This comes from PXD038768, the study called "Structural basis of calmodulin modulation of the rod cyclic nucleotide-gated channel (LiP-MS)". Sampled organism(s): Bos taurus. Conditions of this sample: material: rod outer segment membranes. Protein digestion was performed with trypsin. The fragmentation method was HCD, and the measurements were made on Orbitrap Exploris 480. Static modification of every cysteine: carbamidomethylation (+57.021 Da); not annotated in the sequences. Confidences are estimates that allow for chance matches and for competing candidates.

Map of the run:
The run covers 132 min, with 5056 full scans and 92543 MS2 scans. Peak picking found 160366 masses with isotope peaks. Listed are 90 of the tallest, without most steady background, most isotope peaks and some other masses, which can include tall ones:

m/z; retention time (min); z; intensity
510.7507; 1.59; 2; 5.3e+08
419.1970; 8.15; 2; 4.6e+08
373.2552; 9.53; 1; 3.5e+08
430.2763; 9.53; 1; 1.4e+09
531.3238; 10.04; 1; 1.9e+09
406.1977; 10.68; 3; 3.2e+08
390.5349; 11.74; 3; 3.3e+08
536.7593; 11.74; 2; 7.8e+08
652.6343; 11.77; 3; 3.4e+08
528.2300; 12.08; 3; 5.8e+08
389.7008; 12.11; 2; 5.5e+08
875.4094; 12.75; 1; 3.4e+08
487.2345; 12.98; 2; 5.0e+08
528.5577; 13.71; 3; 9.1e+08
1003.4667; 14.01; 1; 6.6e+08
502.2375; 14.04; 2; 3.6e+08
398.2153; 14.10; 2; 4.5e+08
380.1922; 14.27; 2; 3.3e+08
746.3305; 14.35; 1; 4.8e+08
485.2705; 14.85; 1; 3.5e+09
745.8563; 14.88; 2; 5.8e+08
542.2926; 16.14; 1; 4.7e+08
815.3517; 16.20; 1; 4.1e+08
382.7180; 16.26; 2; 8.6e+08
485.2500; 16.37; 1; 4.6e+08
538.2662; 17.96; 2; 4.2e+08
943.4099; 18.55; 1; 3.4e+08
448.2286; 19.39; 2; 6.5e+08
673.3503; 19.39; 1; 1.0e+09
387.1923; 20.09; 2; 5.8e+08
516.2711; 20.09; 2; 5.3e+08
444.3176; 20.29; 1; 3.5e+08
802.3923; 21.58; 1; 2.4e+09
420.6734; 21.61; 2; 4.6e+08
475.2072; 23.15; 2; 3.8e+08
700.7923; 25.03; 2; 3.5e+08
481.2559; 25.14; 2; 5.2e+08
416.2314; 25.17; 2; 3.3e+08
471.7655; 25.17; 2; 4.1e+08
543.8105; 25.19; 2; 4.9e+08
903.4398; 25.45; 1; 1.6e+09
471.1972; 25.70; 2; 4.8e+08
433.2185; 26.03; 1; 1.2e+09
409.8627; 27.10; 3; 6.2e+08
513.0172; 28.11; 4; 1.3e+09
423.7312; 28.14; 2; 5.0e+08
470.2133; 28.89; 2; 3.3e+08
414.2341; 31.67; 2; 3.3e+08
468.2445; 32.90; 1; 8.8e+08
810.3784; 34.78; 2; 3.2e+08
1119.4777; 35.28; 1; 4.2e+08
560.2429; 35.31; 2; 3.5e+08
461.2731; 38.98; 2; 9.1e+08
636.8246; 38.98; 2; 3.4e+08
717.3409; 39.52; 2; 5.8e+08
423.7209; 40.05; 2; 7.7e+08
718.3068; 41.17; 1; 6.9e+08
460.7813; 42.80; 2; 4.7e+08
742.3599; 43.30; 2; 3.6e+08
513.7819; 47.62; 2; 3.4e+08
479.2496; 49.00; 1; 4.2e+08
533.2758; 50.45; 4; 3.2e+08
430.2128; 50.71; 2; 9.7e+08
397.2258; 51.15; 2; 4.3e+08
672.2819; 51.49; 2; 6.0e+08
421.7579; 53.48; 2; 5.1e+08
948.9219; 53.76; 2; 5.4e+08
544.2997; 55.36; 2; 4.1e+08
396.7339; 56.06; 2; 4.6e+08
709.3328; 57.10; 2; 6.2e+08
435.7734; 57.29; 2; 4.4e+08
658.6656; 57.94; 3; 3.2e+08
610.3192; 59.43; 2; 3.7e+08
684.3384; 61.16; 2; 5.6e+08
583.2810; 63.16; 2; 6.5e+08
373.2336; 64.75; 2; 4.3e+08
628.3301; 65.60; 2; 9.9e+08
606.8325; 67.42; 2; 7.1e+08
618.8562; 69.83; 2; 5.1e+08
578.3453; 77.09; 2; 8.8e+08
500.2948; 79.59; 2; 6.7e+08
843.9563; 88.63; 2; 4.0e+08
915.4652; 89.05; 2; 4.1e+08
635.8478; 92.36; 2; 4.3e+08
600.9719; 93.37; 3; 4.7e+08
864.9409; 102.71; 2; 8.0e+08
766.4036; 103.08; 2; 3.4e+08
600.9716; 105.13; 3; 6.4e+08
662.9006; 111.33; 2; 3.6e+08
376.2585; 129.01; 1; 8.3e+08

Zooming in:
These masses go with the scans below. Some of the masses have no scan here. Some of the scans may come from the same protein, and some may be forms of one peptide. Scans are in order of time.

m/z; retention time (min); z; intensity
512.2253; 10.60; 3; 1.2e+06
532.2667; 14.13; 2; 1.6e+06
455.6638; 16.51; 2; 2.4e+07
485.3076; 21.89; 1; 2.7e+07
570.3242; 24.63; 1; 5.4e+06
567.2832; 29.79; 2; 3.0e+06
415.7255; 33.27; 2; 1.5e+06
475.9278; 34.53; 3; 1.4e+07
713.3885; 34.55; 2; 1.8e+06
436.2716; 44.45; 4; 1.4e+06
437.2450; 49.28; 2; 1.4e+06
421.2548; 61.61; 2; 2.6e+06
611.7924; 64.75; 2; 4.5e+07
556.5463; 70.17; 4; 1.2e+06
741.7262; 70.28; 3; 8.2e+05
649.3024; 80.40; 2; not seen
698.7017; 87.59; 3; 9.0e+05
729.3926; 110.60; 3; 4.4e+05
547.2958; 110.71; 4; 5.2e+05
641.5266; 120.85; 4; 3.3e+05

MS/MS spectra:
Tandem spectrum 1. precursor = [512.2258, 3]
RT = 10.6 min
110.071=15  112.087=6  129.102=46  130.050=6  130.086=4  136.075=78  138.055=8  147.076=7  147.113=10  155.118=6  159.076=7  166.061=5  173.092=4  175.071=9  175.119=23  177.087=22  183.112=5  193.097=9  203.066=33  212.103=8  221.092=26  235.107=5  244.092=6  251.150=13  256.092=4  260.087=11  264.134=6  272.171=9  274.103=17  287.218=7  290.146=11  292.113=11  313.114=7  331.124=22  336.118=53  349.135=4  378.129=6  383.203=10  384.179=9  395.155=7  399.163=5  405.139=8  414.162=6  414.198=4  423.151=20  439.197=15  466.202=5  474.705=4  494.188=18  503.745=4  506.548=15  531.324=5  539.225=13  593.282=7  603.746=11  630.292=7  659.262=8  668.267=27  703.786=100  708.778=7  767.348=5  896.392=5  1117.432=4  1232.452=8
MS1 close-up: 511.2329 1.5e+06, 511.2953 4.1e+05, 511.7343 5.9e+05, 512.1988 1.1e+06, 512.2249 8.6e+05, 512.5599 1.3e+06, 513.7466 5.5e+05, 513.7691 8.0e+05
Fragment matches:
y11 2+ 703.786
y10 2+ 668.267
y1 175.119
prec-NH3 3+ 506.548
y8 2+ 539.225
y2 290.146
y9 2+ 603.746
y5-H2O 659.262
immonium R-NH3 112.087
b2-NH3 183.112
y7 2+ 474.705
Hits:
- KAEEERDEEEDR [high, 99%]
From: Protein 4.1 (EPB41L3, E1B7S3)

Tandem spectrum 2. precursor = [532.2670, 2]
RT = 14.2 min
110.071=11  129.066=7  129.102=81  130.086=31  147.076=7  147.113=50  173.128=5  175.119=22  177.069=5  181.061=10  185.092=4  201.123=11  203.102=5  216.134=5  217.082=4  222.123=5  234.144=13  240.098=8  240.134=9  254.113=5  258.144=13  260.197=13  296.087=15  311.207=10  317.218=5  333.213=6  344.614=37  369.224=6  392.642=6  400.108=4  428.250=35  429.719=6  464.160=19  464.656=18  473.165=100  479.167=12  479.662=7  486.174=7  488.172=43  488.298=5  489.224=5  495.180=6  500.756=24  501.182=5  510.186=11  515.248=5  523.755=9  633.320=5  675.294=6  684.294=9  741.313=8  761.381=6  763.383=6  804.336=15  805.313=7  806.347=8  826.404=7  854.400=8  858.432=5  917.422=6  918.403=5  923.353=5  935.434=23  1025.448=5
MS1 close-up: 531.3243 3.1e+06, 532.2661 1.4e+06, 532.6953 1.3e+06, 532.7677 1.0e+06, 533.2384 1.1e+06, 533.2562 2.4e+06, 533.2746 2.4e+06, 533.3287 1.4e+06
Fragment matches:
y1-H2O 129.102
y1 147.113
y1-NH3 130.086
y9 935.434
b8 804.336
y2 260.197
prec-NH3 2+ 523.755
b7 675.294
y7 763.383
b9 917.422
y9-NH3 918.403
Hits:
- KGDSSAEELK [high, 99%]
From: Large ribosomal subunit protein eL13 (RPL13, Q56JZ1)

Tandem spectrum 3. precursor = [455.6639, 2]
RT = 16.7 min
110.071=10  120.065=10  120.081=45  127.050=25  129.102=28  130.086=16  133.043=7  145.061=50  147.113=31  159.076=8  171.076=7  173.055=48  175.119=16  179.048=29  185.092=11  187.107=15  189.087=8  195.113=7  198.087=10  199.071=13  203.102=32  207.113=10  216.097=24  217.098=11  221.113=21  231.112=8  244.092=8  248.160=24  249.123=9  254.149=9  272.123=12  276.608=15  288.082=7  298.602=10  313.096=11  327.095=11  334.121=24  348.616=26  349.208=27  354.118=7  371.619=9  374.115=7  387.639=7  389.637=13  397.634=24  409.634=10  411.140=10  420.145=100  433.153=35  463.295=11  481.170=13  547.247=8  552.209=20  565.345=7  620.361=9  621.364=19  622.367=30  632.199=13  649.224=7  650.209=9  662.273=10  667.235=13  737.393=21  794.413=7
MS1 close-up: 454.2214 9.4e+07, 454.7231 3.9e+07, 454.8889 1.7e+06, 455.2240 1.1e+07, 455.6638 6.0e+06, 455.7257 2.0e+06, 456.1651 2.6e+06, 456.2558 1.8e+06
Fragment matches: no assignments
Hits: no peptide assigned

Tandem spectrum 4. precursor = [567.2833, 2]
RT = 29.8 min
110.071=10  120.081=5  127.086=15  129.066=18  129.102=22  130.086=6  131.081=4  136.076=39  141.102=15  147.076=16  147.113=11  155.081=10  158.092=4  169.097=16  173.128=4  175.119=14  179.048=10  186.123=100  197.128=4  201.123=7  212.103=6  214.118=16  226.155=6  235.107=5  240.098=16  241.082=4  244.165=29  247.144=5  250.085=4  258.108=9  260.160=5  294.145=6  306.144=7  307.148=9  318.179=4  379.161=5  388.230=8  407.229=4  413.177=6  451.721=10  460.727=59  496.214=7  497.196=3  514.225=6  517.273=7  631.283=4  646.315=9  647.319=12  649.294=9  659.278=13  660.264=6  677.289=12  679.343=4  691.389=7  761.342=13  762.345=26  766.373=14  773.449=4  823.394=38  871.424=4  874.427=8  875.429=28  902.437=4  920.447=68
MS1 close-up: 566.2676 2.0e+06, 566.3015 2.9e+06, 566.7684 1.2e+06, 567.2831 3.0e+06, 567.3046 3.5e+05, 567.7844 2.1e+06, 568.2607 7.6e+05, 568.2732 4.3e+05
Fragment matches:
a2 186.123
y9 920.447
y9 2+ 460.727
immonium Y 136.076
y8 823.394
y2 244.165
y1-H2O 129.102
b2 214.118
internal PG-CO 127.086
y7 766.373
y1 147.113
internal PG 155.081
y9-H2O 2+ 451.721
internal PGSGNT 514.225
internal PGSGN 413.177
y2-H2O 226.155
b3-NH3 294.145
y1-NH3 130.086
internal NTY 379.161
y3 407.229
y6 679.343
y9-H2O 902.437
internal VP 197.128
Hits:
- NVPGSGNTYPK [high, 99%]
From: PAT complex subunit CCDC47 (CCDC47, Q3ZC50)

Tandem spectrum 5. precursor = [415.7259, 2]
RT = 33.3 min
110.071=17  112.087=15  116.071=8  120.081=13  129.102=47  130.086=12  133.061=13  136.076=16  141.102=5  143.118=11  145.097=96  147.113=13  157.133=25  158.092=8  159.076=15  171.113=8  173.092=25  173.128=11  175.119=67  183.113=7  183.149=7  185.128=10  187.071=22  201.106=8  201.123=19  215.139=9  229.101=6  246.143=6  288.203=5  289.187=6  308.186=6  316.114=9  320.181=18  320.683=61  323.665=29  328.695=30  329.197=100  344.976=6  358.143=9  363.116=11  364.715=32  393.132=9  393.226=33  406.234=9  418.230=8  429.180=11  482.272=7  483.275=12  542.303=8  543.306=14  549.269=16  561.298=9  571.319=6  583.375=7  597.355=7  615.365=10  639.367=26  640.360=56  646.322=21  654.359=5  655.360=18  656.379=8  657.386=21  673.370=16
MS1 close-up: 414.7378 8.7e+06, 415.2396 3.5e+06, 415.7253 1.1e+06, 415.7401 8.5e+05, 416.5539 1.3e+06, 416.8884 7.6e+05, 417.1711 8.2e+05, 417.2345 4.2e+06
Fragment matches:
y1-H2O 129.102
y6 2+ 323.665
a2 157.133
y6 646.322
y2-NH3 201.123
y5 549.269
y1 147.113
y1-NH3 130.086
b2 185.128
y4 418.230
y4-NH3 2+ 201.106
y3 289.187
Hits:
- LAPMEAAK [fairly high, 85%]
From: Solute carrier family 25 member 3 (SLC25A3, P12234)

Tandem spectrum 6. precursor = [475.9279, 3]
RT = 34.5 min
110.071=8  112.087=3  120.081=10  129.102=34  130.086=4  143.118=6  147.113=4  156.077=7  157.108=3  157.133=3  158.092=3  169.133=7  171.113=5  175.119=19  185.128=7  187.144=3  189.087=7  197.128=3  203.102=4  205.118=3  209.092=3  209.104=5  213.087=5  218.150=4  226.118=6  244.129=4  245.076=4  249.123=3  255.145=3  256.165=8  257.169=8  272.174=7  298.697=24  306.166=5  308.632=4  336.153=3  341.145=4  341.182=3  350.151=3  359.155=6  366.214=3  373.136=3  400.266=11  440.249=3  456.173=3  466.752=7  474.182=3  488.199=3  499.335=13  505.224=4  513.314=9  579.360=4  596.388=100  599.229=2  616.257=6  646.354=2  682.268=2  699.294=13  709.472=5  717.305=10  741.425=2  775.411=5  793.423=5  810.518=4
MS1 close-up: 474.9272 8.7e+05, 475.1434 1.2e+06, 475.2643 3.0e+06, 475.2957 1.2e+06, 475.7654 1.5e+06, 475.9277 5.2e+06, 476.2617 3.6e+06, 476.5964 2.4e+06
Fragment matches:
y5 596.388
y5 2+ 298.697
y1 175.119
y4 499.335
b6-H2O 699.294
y3 400.266
b6 717.305
internal PV-CO 169.133
y2 272.174
b5 616.257
b3 359.155
b2-H2O 226.118
y6 709.472
y5-NH3 579.360
y7 810.518
b3-H2O 341.145
b5 2+ 308.632
b2 244.129
internal DE 245.076
y2-NH3 255.145
immonium R-NH3 112.087
b6-H2O 2+ 350.151
internal PV 197.128
y1-NH3 158.092
b4 488.199
internal DEQ 373.136
internal QTLP 440.249
internal DEQT 474.182
y1-H2O 157.108
b5-NH3 599.229
Hits:
- DKDEQTLPVKPR [high, 99%]
From: Solute carrier family 24 member 2 (SLC24A2, E1BM98)

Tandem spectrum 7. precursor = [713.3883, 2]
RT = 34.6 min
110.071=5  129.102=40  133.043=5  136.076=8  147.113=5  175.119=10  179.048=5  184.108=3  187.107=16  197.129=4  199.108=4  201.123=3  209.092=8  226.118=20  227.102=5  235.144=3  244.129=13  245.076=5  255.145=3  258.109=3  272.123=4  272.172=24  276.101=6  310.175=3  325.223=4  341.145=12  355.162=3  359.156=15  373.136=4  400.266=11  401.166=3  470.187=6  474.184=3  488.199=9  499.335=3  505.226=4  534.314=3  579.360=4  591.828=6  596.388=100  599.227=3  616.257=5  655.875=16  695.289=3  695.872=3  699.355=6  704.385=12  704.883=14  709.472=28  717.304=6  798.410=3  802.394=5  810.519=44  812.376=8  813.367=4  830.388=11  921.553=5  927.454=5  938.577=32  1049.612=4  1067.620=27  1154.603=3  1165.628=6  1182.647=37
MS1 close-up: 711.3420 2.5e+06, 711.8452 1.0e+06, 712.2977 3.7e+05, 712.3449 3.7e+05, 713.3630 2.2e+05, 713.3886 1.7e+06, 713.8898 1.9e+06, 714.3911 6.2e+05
The same neutral mass as scan 6, at another charge and at about the same time. Recurring here: scan 6's b6, y1, y2, y3, y4, y5, y6 and y7.
Fragment matches:
y5 596.388
y7 810.519
y10 1182.647
y8 938.577
y6 709.472
y9 1067.620
y2 272.172
b2-H2O 226.118
y11 2+ 655.875
b3 359.156
prec-H2O 2+ 13C 704.883
b2 244.129
prec-H2O 2+ 704.385
b3-H2O 341.145
b7 830.388
y3 400.266
y1 175.119
b4 488.199
b7-H2O 812.376
y10 2+ 591.828
y10-NH3 1165.628
b4-H2O 470.187
b6 717.304
y8-NH3 921.553
b5 616.257
b2-NH3 227.102
internal DE 245.076
a7 802.394
internal PV 197.129
y5-NH3 579.360
y9-H2O 1049.612
b7-NH3 813.367
internal PVK 325.223
internal DEQ 373.136
y9 2+ 534.314
b5-NH3 599.227
y4 499.335
y2-NH3 255.145
b10 1154.603
internal EQ 258.109
internal DEQT 474.184
Hits:
- DKDEQTLPVKPR [high, 99%]
From: Solute carrier family 24 member 2 (SLC24A2, E1BM98)

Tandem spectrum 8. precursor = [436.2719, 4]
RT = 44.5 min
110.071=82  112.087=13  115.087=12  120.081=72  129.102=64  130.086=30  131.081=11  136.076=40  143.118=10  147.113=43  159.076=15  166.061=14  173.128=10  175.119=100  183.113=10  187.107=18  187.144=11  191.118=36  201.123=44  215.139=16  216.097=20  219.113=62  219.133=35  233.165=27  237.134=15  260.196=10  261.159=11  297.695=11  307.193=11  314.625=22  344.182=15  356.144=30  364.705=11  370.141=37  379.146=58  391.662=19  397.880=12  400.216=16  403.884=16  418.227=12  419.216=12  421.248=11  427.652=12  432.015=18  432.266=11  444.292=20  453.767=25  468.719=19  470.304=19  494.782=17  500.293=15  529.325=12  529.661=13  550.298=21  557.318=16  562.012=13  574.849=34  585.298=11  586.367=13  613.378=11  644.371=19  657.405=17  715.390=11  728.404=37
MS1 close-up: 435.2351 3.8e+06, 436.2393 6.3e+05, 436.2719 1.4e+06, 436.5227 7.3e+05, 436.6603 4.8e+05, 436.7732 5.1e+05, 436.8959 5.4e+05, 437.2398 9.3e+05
Fragment matches:
y1 175.119
y11 2+ 574.849
b9 2+ 453.767
y4 470.304
prec-NH3 4+ 432.015
y15 3+ 13C 529.661
immonium R-NH3 112.087
y15 3+ 529.325
b5 2+ 297.695
prec-NH3 4+ 13C 432.266
Hits:
- RIAPRPASGPLRPVVR [fairly high, 90%]
From: Large ribosomal subunit protein eL13 (RPL13, Q56JZ1)

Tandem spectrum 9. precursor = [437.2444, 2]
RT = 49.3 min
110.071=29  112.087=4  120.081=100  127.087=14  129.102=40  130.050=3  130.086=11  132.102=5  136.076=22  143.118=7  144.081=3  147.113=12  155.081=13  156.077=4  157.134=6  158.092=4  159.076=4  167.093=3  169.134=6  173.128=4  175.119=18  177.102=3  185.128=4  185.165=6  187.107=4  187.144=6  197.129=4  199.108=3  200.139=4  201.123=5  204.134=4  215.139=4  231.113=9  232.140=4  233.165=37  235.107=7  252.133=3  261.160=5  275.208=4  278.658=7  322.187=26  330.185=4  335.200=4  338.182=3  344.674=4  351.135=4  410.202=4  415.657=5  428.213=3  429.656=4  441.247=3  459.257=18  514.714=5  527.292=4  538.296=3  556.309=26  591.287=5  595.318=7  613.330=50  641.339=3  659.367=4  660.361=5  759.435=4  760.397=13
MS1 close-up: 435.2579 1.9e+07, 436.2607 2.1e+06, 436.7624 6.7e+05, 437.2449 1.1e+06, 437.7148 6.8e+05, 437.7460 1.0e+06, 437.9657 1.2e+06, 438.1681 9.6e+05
Fragment matches:
immonium F 120.081
y7 613.330
y1-H2O 129.102
a2 233.165
y6 556.309
y5 459.257
internal GP-CO 127.087
internal GP 155.081
y8 760.397
y1 147.113
y1-NH3 130.086
y6 2+ 278.658
y7-H2O 595.318
b2 261.160
internal PPGTG 410.202
internal GT 159.076
y2 204.134
y2-NH3 187.107
y6-H2O 538.296
y5-H2O 441.247
internal GPP 252.133
Hits:
- LFGPPGTGK [fairly high, 95%]
From: vesicle-fusing ATPase (VPS4A, G3X8E2) (or a close relative)

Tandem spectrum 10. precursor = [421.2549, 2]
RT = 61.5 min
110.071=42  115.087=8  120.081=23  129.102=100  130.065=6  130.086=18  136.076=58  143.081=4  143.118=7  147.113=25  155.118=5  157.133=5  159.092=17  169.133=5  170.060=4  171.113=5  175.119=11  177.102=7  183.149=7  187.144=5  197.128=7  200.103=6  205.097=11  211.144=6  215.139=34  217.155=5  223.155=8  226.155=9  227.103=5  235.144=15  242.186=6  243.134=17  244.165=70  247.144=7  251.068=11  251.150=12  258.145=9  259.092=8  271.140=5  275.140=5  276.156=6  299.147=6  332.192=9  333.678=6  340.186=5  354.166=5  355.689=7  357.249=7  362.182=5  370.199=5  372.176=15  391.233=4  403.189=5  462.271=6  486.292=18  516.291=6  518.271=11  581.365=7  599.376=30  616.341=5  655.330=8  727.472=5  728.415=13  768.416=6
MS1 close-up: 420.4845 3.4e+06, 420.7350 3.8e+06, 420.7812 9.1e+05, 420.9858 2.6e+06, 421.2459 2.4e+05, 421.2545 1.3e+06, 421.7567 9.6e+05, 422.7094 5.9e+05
Fragment matches:
y1-H2O 129.102
a2 215.139
y5 599.376
y1 147.113
y4 486.292
y1-NH3 130.086
b2 243.134
y6 728.415
y2-H2O 258.145
y5-H2O 581.365
y2 276.156
internal EIP 340.186
Hits:
- IEIPLEK [low, 50%]
- LELPLEK [low, 50%]
From: Fatty-acid amide hydrolase 1 (LOC513210, A0AAA9TE34)
Apparently also in the isolation window: KYVAAQLHLHWGQK/4 at m/z 420.48, with y3 332.192, b3 391.233, b4 462.271, y4 518.271, y5 655.330, y6 768.416

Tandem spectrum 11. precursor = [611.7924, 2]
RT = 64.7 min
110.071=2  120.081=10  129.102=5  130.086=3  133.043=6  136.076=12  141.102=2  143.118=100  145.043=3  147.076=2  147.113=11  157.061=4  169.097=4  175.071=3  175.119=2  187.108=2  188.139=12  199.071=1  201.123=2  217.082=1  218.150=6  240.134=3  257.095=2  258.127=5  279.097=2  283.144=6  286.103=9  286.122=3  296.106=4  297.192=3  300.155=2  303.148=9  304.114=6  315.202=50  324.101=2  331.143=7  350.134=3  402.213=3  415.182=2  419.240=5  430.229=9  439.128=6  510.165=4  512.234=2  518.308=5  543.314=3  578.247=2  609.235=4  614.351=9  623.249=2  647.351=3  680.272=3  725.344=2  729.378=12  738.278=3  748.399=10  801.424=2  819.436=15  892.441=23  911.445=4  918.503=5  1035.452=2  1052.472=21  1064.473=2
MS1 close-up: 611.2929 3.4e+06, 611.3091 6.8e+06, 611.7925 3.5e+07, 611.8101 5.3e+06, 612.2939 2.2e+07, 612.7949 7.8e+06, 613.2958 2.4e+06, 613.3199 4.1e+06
Fragment matches:
a2 143.118
y7 892.441
y8 1052.472
immonium Y 136.076
y6 729.378
y1 147.113
a3 303.148
b3 331.143
immonium C(cam) 133.043
y1-H2O 129.102
internal CY-CO 296.106
internal GCYE 510.165
y1-NH3 130.086
internal CY 324.101
y8-NH3 1035.452
b5 623.249
Hits:
- LGCYELEPNK [high, 98%]
From: Ubinuclein-2 (UBN2, E1B7L7)

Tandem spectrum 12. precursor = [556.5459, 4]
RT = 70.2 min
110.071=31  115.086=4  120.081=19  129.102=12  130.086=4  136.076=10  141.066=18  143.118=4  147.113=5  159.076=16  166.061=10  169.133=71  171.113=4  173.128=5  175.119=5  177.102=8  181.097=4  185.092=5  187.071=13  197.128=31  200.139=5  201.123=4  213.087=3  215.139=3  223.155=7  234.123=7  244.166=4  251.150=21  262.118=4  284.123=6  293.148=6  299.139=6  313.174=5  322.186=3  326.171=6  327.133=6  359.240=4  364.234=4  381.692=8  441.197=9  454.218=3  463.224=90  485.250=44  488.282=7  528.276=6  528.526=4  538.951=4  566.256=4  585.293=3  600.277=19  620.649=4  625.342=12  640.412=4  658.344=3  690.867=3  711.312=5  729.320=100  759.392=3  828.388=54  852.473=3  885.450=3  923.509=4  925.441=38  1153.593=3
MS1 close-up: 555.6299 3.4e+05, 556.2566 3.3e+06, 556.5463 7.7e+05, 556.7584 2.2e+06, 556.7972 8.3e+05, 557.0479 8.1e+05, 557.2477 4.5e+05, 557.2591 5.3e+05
Fragment matches:
immonium H 110.071
b2 251.150
y5 625.342
a2 223.155
y4 488.282
y19 4+ 528.276
y1 175.119
y5 2+ 313.174
b3 364.234
y19 4+ 13C 528.526
y14 3+ 538.951
y3 359.240
y8 923.509
y17 3+ 620.649
y13 2+ 759.392
y18 3+ 658.344
y12 2+ 690.867
y7 852.473
y10 1153.593
Hits:
- LHLGSTPHNLTEANIHELAR [fairly high, 90%]
From: vesicle-fusing ATPase (VPS4A, G3X8E2)

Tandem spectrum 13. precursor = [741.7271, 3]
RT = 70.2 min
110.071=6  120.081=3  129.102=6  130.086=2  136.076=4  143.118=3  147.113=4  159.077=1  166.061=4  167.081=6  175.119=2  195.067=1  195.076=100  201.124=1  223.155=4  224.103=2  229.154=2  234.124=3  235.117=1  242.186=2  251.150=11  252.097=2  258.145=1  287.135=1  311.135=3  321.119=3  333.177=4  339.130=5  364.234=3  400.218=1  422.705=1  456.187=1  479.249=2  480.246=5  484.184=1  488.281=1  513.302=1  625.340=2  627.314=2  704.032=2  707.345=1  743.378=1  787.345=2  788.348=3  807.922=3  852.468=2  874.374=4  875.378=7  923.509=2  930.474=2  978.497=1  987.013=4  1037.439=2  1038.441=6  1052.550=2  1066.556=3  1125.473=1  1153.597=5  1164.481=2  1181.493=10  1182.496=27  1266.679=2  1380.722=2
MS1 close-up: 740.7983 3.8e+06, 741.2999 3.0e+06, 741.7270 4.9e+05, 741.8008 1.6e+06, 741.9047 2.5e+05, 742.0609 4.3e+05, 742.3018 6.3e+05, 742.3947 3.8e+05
Same neutral mass as scan 12, in a different charge state and at about the same time. The peaks in common include that scan's b2, b3, y1, y4, y5, y7, y8 and y10.
Fragment matches:
b2 251.150
immonium H 110.071
y10 1153.597
a2 223.155
y18 2+ 987.013
y14 2+ 807.922
b3 364.234
y5 625.340
y12 1380.722
y11 1266.679
y8 923.509
y17 2+ 930.474
y7 852.468
y9 1052.550
y1 175.119
y19 3+ 704.032
b9 2+ 479.249
b14 2+ 743.378
y4 488.281
y18-NH3 2+ 978.497
Hits:
- LHLGSTPHNLTEANIHELAR [high, 99%]
From: vesicle-fusing ATPase (VPS4A, G3X8E2)

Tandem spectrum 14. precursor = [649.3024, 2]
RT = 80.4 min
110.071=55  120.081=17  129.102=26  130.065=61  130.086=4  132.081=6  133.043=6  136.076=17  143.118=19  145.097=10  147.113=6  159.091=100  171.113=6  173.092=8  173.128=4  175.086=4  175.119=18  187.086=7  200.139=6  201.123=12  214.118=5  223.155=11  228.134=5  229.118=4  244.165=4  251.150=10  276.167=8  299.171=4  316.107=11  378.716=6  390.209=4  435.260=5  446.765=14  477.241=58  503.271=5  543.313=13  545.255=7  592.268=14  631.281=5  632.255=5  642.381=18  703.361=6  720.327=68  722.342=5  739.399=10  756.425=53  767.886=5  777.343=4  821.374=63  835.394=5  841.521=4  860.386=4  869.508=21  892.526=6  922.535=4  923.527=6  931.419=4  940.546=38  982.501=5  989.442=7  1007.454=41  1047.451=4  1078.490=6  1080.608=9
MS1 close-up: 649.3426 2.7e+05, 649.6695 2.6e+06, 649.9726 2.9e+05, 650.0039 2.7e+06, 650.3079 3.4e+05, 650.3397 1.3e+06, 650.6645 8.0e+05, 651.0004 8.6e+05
Fragment matches: no assignments
Hits: unassigned

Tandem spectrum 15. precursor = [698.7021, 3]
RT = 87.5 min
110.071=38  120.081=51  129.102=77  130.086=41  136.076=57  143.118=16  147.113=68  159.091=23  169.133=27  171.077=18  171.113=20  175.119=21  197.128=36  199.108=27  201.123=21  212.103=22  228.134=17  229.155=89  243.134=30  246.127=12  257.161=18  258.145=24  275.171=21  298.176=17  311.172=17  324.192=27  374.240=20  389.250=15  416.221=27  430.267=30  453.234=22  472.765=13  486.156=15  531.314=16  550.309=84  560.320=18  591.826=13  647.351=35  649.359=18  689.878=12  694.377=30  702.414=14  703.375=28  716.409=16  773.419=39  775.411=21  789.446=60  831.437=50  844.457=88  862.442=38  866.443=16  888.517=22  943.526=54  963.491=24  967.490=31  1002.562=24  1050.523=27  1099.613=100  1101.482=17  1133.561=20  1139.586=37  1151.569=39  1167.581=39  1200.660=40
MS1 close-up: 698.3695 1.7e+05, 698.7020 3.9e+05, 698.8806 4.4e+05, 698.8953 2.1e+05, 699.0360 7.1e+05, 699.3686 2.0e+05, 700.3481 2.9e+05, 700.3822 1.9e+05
Fragment matches:
b8 844.457
y1-H2O 129.102
y1 147.113
b9 943.526
immonium F 120.081
y1-NH3 130.086
y10 1151.569
b7 773.419
y7 862.442
y5 647.351
y9 1050.523
y2-NH3 258.145
y8 963.491
immonium W 159.091
y6 775.411
y2 275.171
y10-H2O 1133.561
y3 374.240
y2-H2O 257.161
y4 560.320
internal GAV 228.134
Hits:
- KPTEFIGAVTSTSQSWVQK [high, 99%]
From: Protein 4.1 (EPB41L3, E1B7S3)

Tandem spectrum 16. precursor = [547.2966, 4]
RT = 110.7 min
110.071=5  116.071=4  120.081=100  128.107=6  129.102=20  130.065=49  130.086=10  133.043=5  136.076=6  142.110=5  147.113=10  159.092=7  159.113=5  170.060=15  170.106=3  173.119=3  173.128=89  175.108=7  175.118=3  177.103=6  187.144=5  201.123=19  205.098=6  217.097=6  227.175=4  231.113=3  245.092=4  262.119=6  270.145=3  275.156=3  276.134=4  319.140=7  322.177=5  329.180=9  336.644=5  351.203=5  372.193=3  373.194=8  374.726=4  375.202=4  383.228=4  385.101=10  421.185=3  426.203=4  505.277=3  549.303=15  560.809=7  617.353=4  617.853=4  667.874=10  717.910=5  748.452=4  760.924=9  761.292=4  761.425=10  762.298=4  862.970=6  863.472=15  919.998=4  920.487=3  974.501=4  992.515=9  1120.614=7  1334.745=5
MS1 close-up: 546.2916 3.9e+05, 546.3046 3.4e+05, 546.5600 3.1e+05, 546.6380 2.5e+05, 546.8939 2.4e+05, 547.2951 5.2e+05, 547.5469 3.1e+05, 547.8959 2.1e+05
Fragment matches:
immonium F 120.081
a2 173.128
y1-H2O 129.102
b2 201.123
y8 863.472
y14 2+ 13C 761.425
y1 147.113
y12 2+ 667.874
y1-NH3 130.086
y14 2+ 760.924
y9 992.515
y10 1120.614
y10 2+ 560.809
internal FNG 319.140
y16 2+ 862.970
internal GF-CO 177.103
internal GF 205.098
internal FN 262.119
y12 1334.745
y7 2+ 374.726
y7 748.452
y11 2+ 13C 617.853
y11 2+ 617.353
internal IFN 375.202
y9-H2O 974.501
y17 2+ 919.998
Hits:
- SIFNGFSVTLKEDGFRGLAK [high, 99%]
From: Solute carrier family 25 member 3 (SLC25A3, P12234)

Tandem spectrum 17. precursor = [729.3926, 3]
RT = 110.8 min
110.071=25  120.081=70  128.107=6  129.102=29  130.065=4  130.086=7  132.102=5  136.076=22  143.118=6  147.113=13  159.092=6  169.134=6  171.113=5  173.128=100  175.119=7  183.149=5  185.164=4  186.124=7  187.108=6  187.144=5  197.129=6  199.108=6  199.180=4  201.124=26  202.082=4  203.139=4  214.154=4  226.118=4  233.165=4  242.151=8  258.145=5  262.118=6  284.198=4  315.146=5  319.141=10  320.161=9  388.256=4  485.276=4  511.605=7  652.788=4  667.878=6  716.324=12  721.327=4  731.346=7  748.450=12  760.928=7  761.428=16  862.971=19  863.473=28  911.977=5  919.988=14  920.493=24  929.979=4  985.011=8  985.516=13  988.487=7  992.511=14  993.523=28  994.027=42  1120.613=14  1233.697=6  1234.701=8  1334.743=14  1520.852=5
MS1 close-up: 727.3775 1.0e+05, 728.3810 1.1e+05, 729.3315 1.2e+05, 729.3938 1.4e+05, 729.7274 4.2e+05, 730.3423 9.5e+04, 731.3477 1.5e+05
The same neutral mass as scan 16, in a different charge state and at about the same time. Recurring here: scan 16's y8, y9, y10, y12, y12 2+, y14 2+, y16 2+ and y17 2+.
Fragment matches:
a2 173.128
immonium F 120.081
y18 2+ 13C 994.027
y1-H2O 129.102
y8 863.473
y18 2+ 993.523
b2 201.124
y17 2+ 13C 920.493
y16 2+ 862.971
y9 992.511
y17 2+ 919.988
y12 1334.743
y10 1120.613
b18 2+ 13C 985.516
y1 147.113
y7 748.450
internal FNG 319.141
internal GLA 242.151
y11 13C 1234.701
b18 2+ 985.011
y14 2+ 760.928
y1-NH3 130.086
y12 2+ 667.878
y11 1233.697
internal SV 187.108
internal GL-CO 143.118
internal FN 262.118
y14 1520.852
internal KE 258.145
internal GL 171.113
y4 388.256
Hits:
- SIFNGFSVTLKEDGFRGLAK [high, 99%]
From: Solute carrier family 25 member 3 (SLC25A3, P12234)

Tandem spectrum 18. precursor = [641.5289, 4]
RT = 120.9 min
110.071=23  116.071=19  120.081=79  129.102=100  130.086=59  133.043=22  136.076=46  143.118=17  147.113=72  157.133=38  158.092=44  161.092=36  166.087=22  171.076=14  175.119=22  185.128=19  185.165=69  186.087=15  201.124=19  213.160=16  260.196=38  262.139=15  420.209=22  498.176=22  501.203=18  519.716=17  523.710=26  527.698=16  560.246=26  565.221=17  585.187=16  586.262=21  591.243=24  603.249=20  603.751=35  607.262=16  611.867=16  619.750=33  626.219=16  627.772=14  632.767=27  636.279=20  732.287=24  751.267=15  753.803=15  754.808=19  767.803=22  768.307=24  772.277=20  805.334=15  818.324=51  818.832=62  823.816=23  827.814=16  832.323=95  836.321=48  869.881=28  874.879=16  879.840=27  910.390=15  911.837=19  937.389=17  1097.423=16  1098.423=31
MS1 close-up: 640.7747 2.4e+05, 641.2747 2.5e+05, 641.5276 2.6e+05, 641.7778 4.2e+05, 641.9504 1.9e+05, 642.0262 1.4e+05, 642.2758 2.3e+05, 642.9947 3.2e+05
Fragment matches: no assignments
Hits: no peptide assigned

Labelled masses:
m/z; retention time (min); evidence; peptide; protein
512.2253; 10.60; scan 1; KAEEERDEEEDR; EPB41L3
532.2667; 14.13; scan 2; KGDSSAEELK; RPL13
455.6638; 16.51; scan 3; unlabelled; -
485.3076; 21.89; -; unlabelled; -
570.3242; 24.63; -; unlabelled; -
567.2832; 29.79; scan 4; NVPGSGNTYPK; CCDC47
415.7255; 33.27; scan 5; LAPMEAAK; SLC25A3
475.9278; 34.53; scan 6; DKDEQTLPVKPR; SLC24A2
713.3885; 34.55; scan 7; DKDEQTLPVKPR; SLC24A2
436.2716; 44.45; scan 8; RIAPRPASGPLRPVVR; RPL13
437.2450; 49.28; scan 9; LFGPPGTGK; VPS4A (or a close relative)
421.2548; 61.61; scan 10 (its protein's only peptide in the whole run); IEIPLEK (I or L uncertain); Fatty-acid amide hydrolase 1 (A0AAA9TE34) (rests on one peptide)
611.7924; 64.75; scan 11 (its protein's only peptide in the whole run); LGCYELEPNK; UBN2 (rests on one peptide)
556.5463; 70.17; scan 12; LHLGSTPHNLTEANIHELAR; VPS4A
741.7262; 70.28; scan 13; LHLGSTPHNLTEANIHELAR; VPS4A
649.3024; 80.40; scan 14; unlabelled; -
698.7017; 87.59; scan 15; KPTEFIGAVTSTSQSWVQK; EPB41L3
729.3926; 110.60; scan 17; SIFNGFSVTLKEDGFRGLAK; SLC25A3
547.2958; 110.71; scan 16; SIFNGFSVTLKEDGFRGLAK; SLC25A3
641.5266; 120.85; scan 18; unlabelled; -

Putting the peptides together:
- Scans 1 and 15: 2 peptides of Protein 4.1 (EPB41L3, E1B7S3). These scans cover residues 475-486 and 810-828 of its 1095 residues.
- Scans 2 and 8: 2 peptides of Large ribosomal subunit protein eL13 (RPL13, Q56JZ1). These scans cover residues 45-60 and 136-145 of its 211 residues.
- Scans 5, 16 and 17: 2 peptides of Solute carrier family 25 member 3 (SLC25A3, P12234). These scans cover residues 102-121 and 180-187 of its 362 residues.
- Scans 9, 12 and 13: 2 peptides of vesicle-fusing ATPase (VPS4A, G3X8E2). These scans cover residues 165-173 and 305-324 of its 437 residues. 1 of the peptides could also come from a close relative.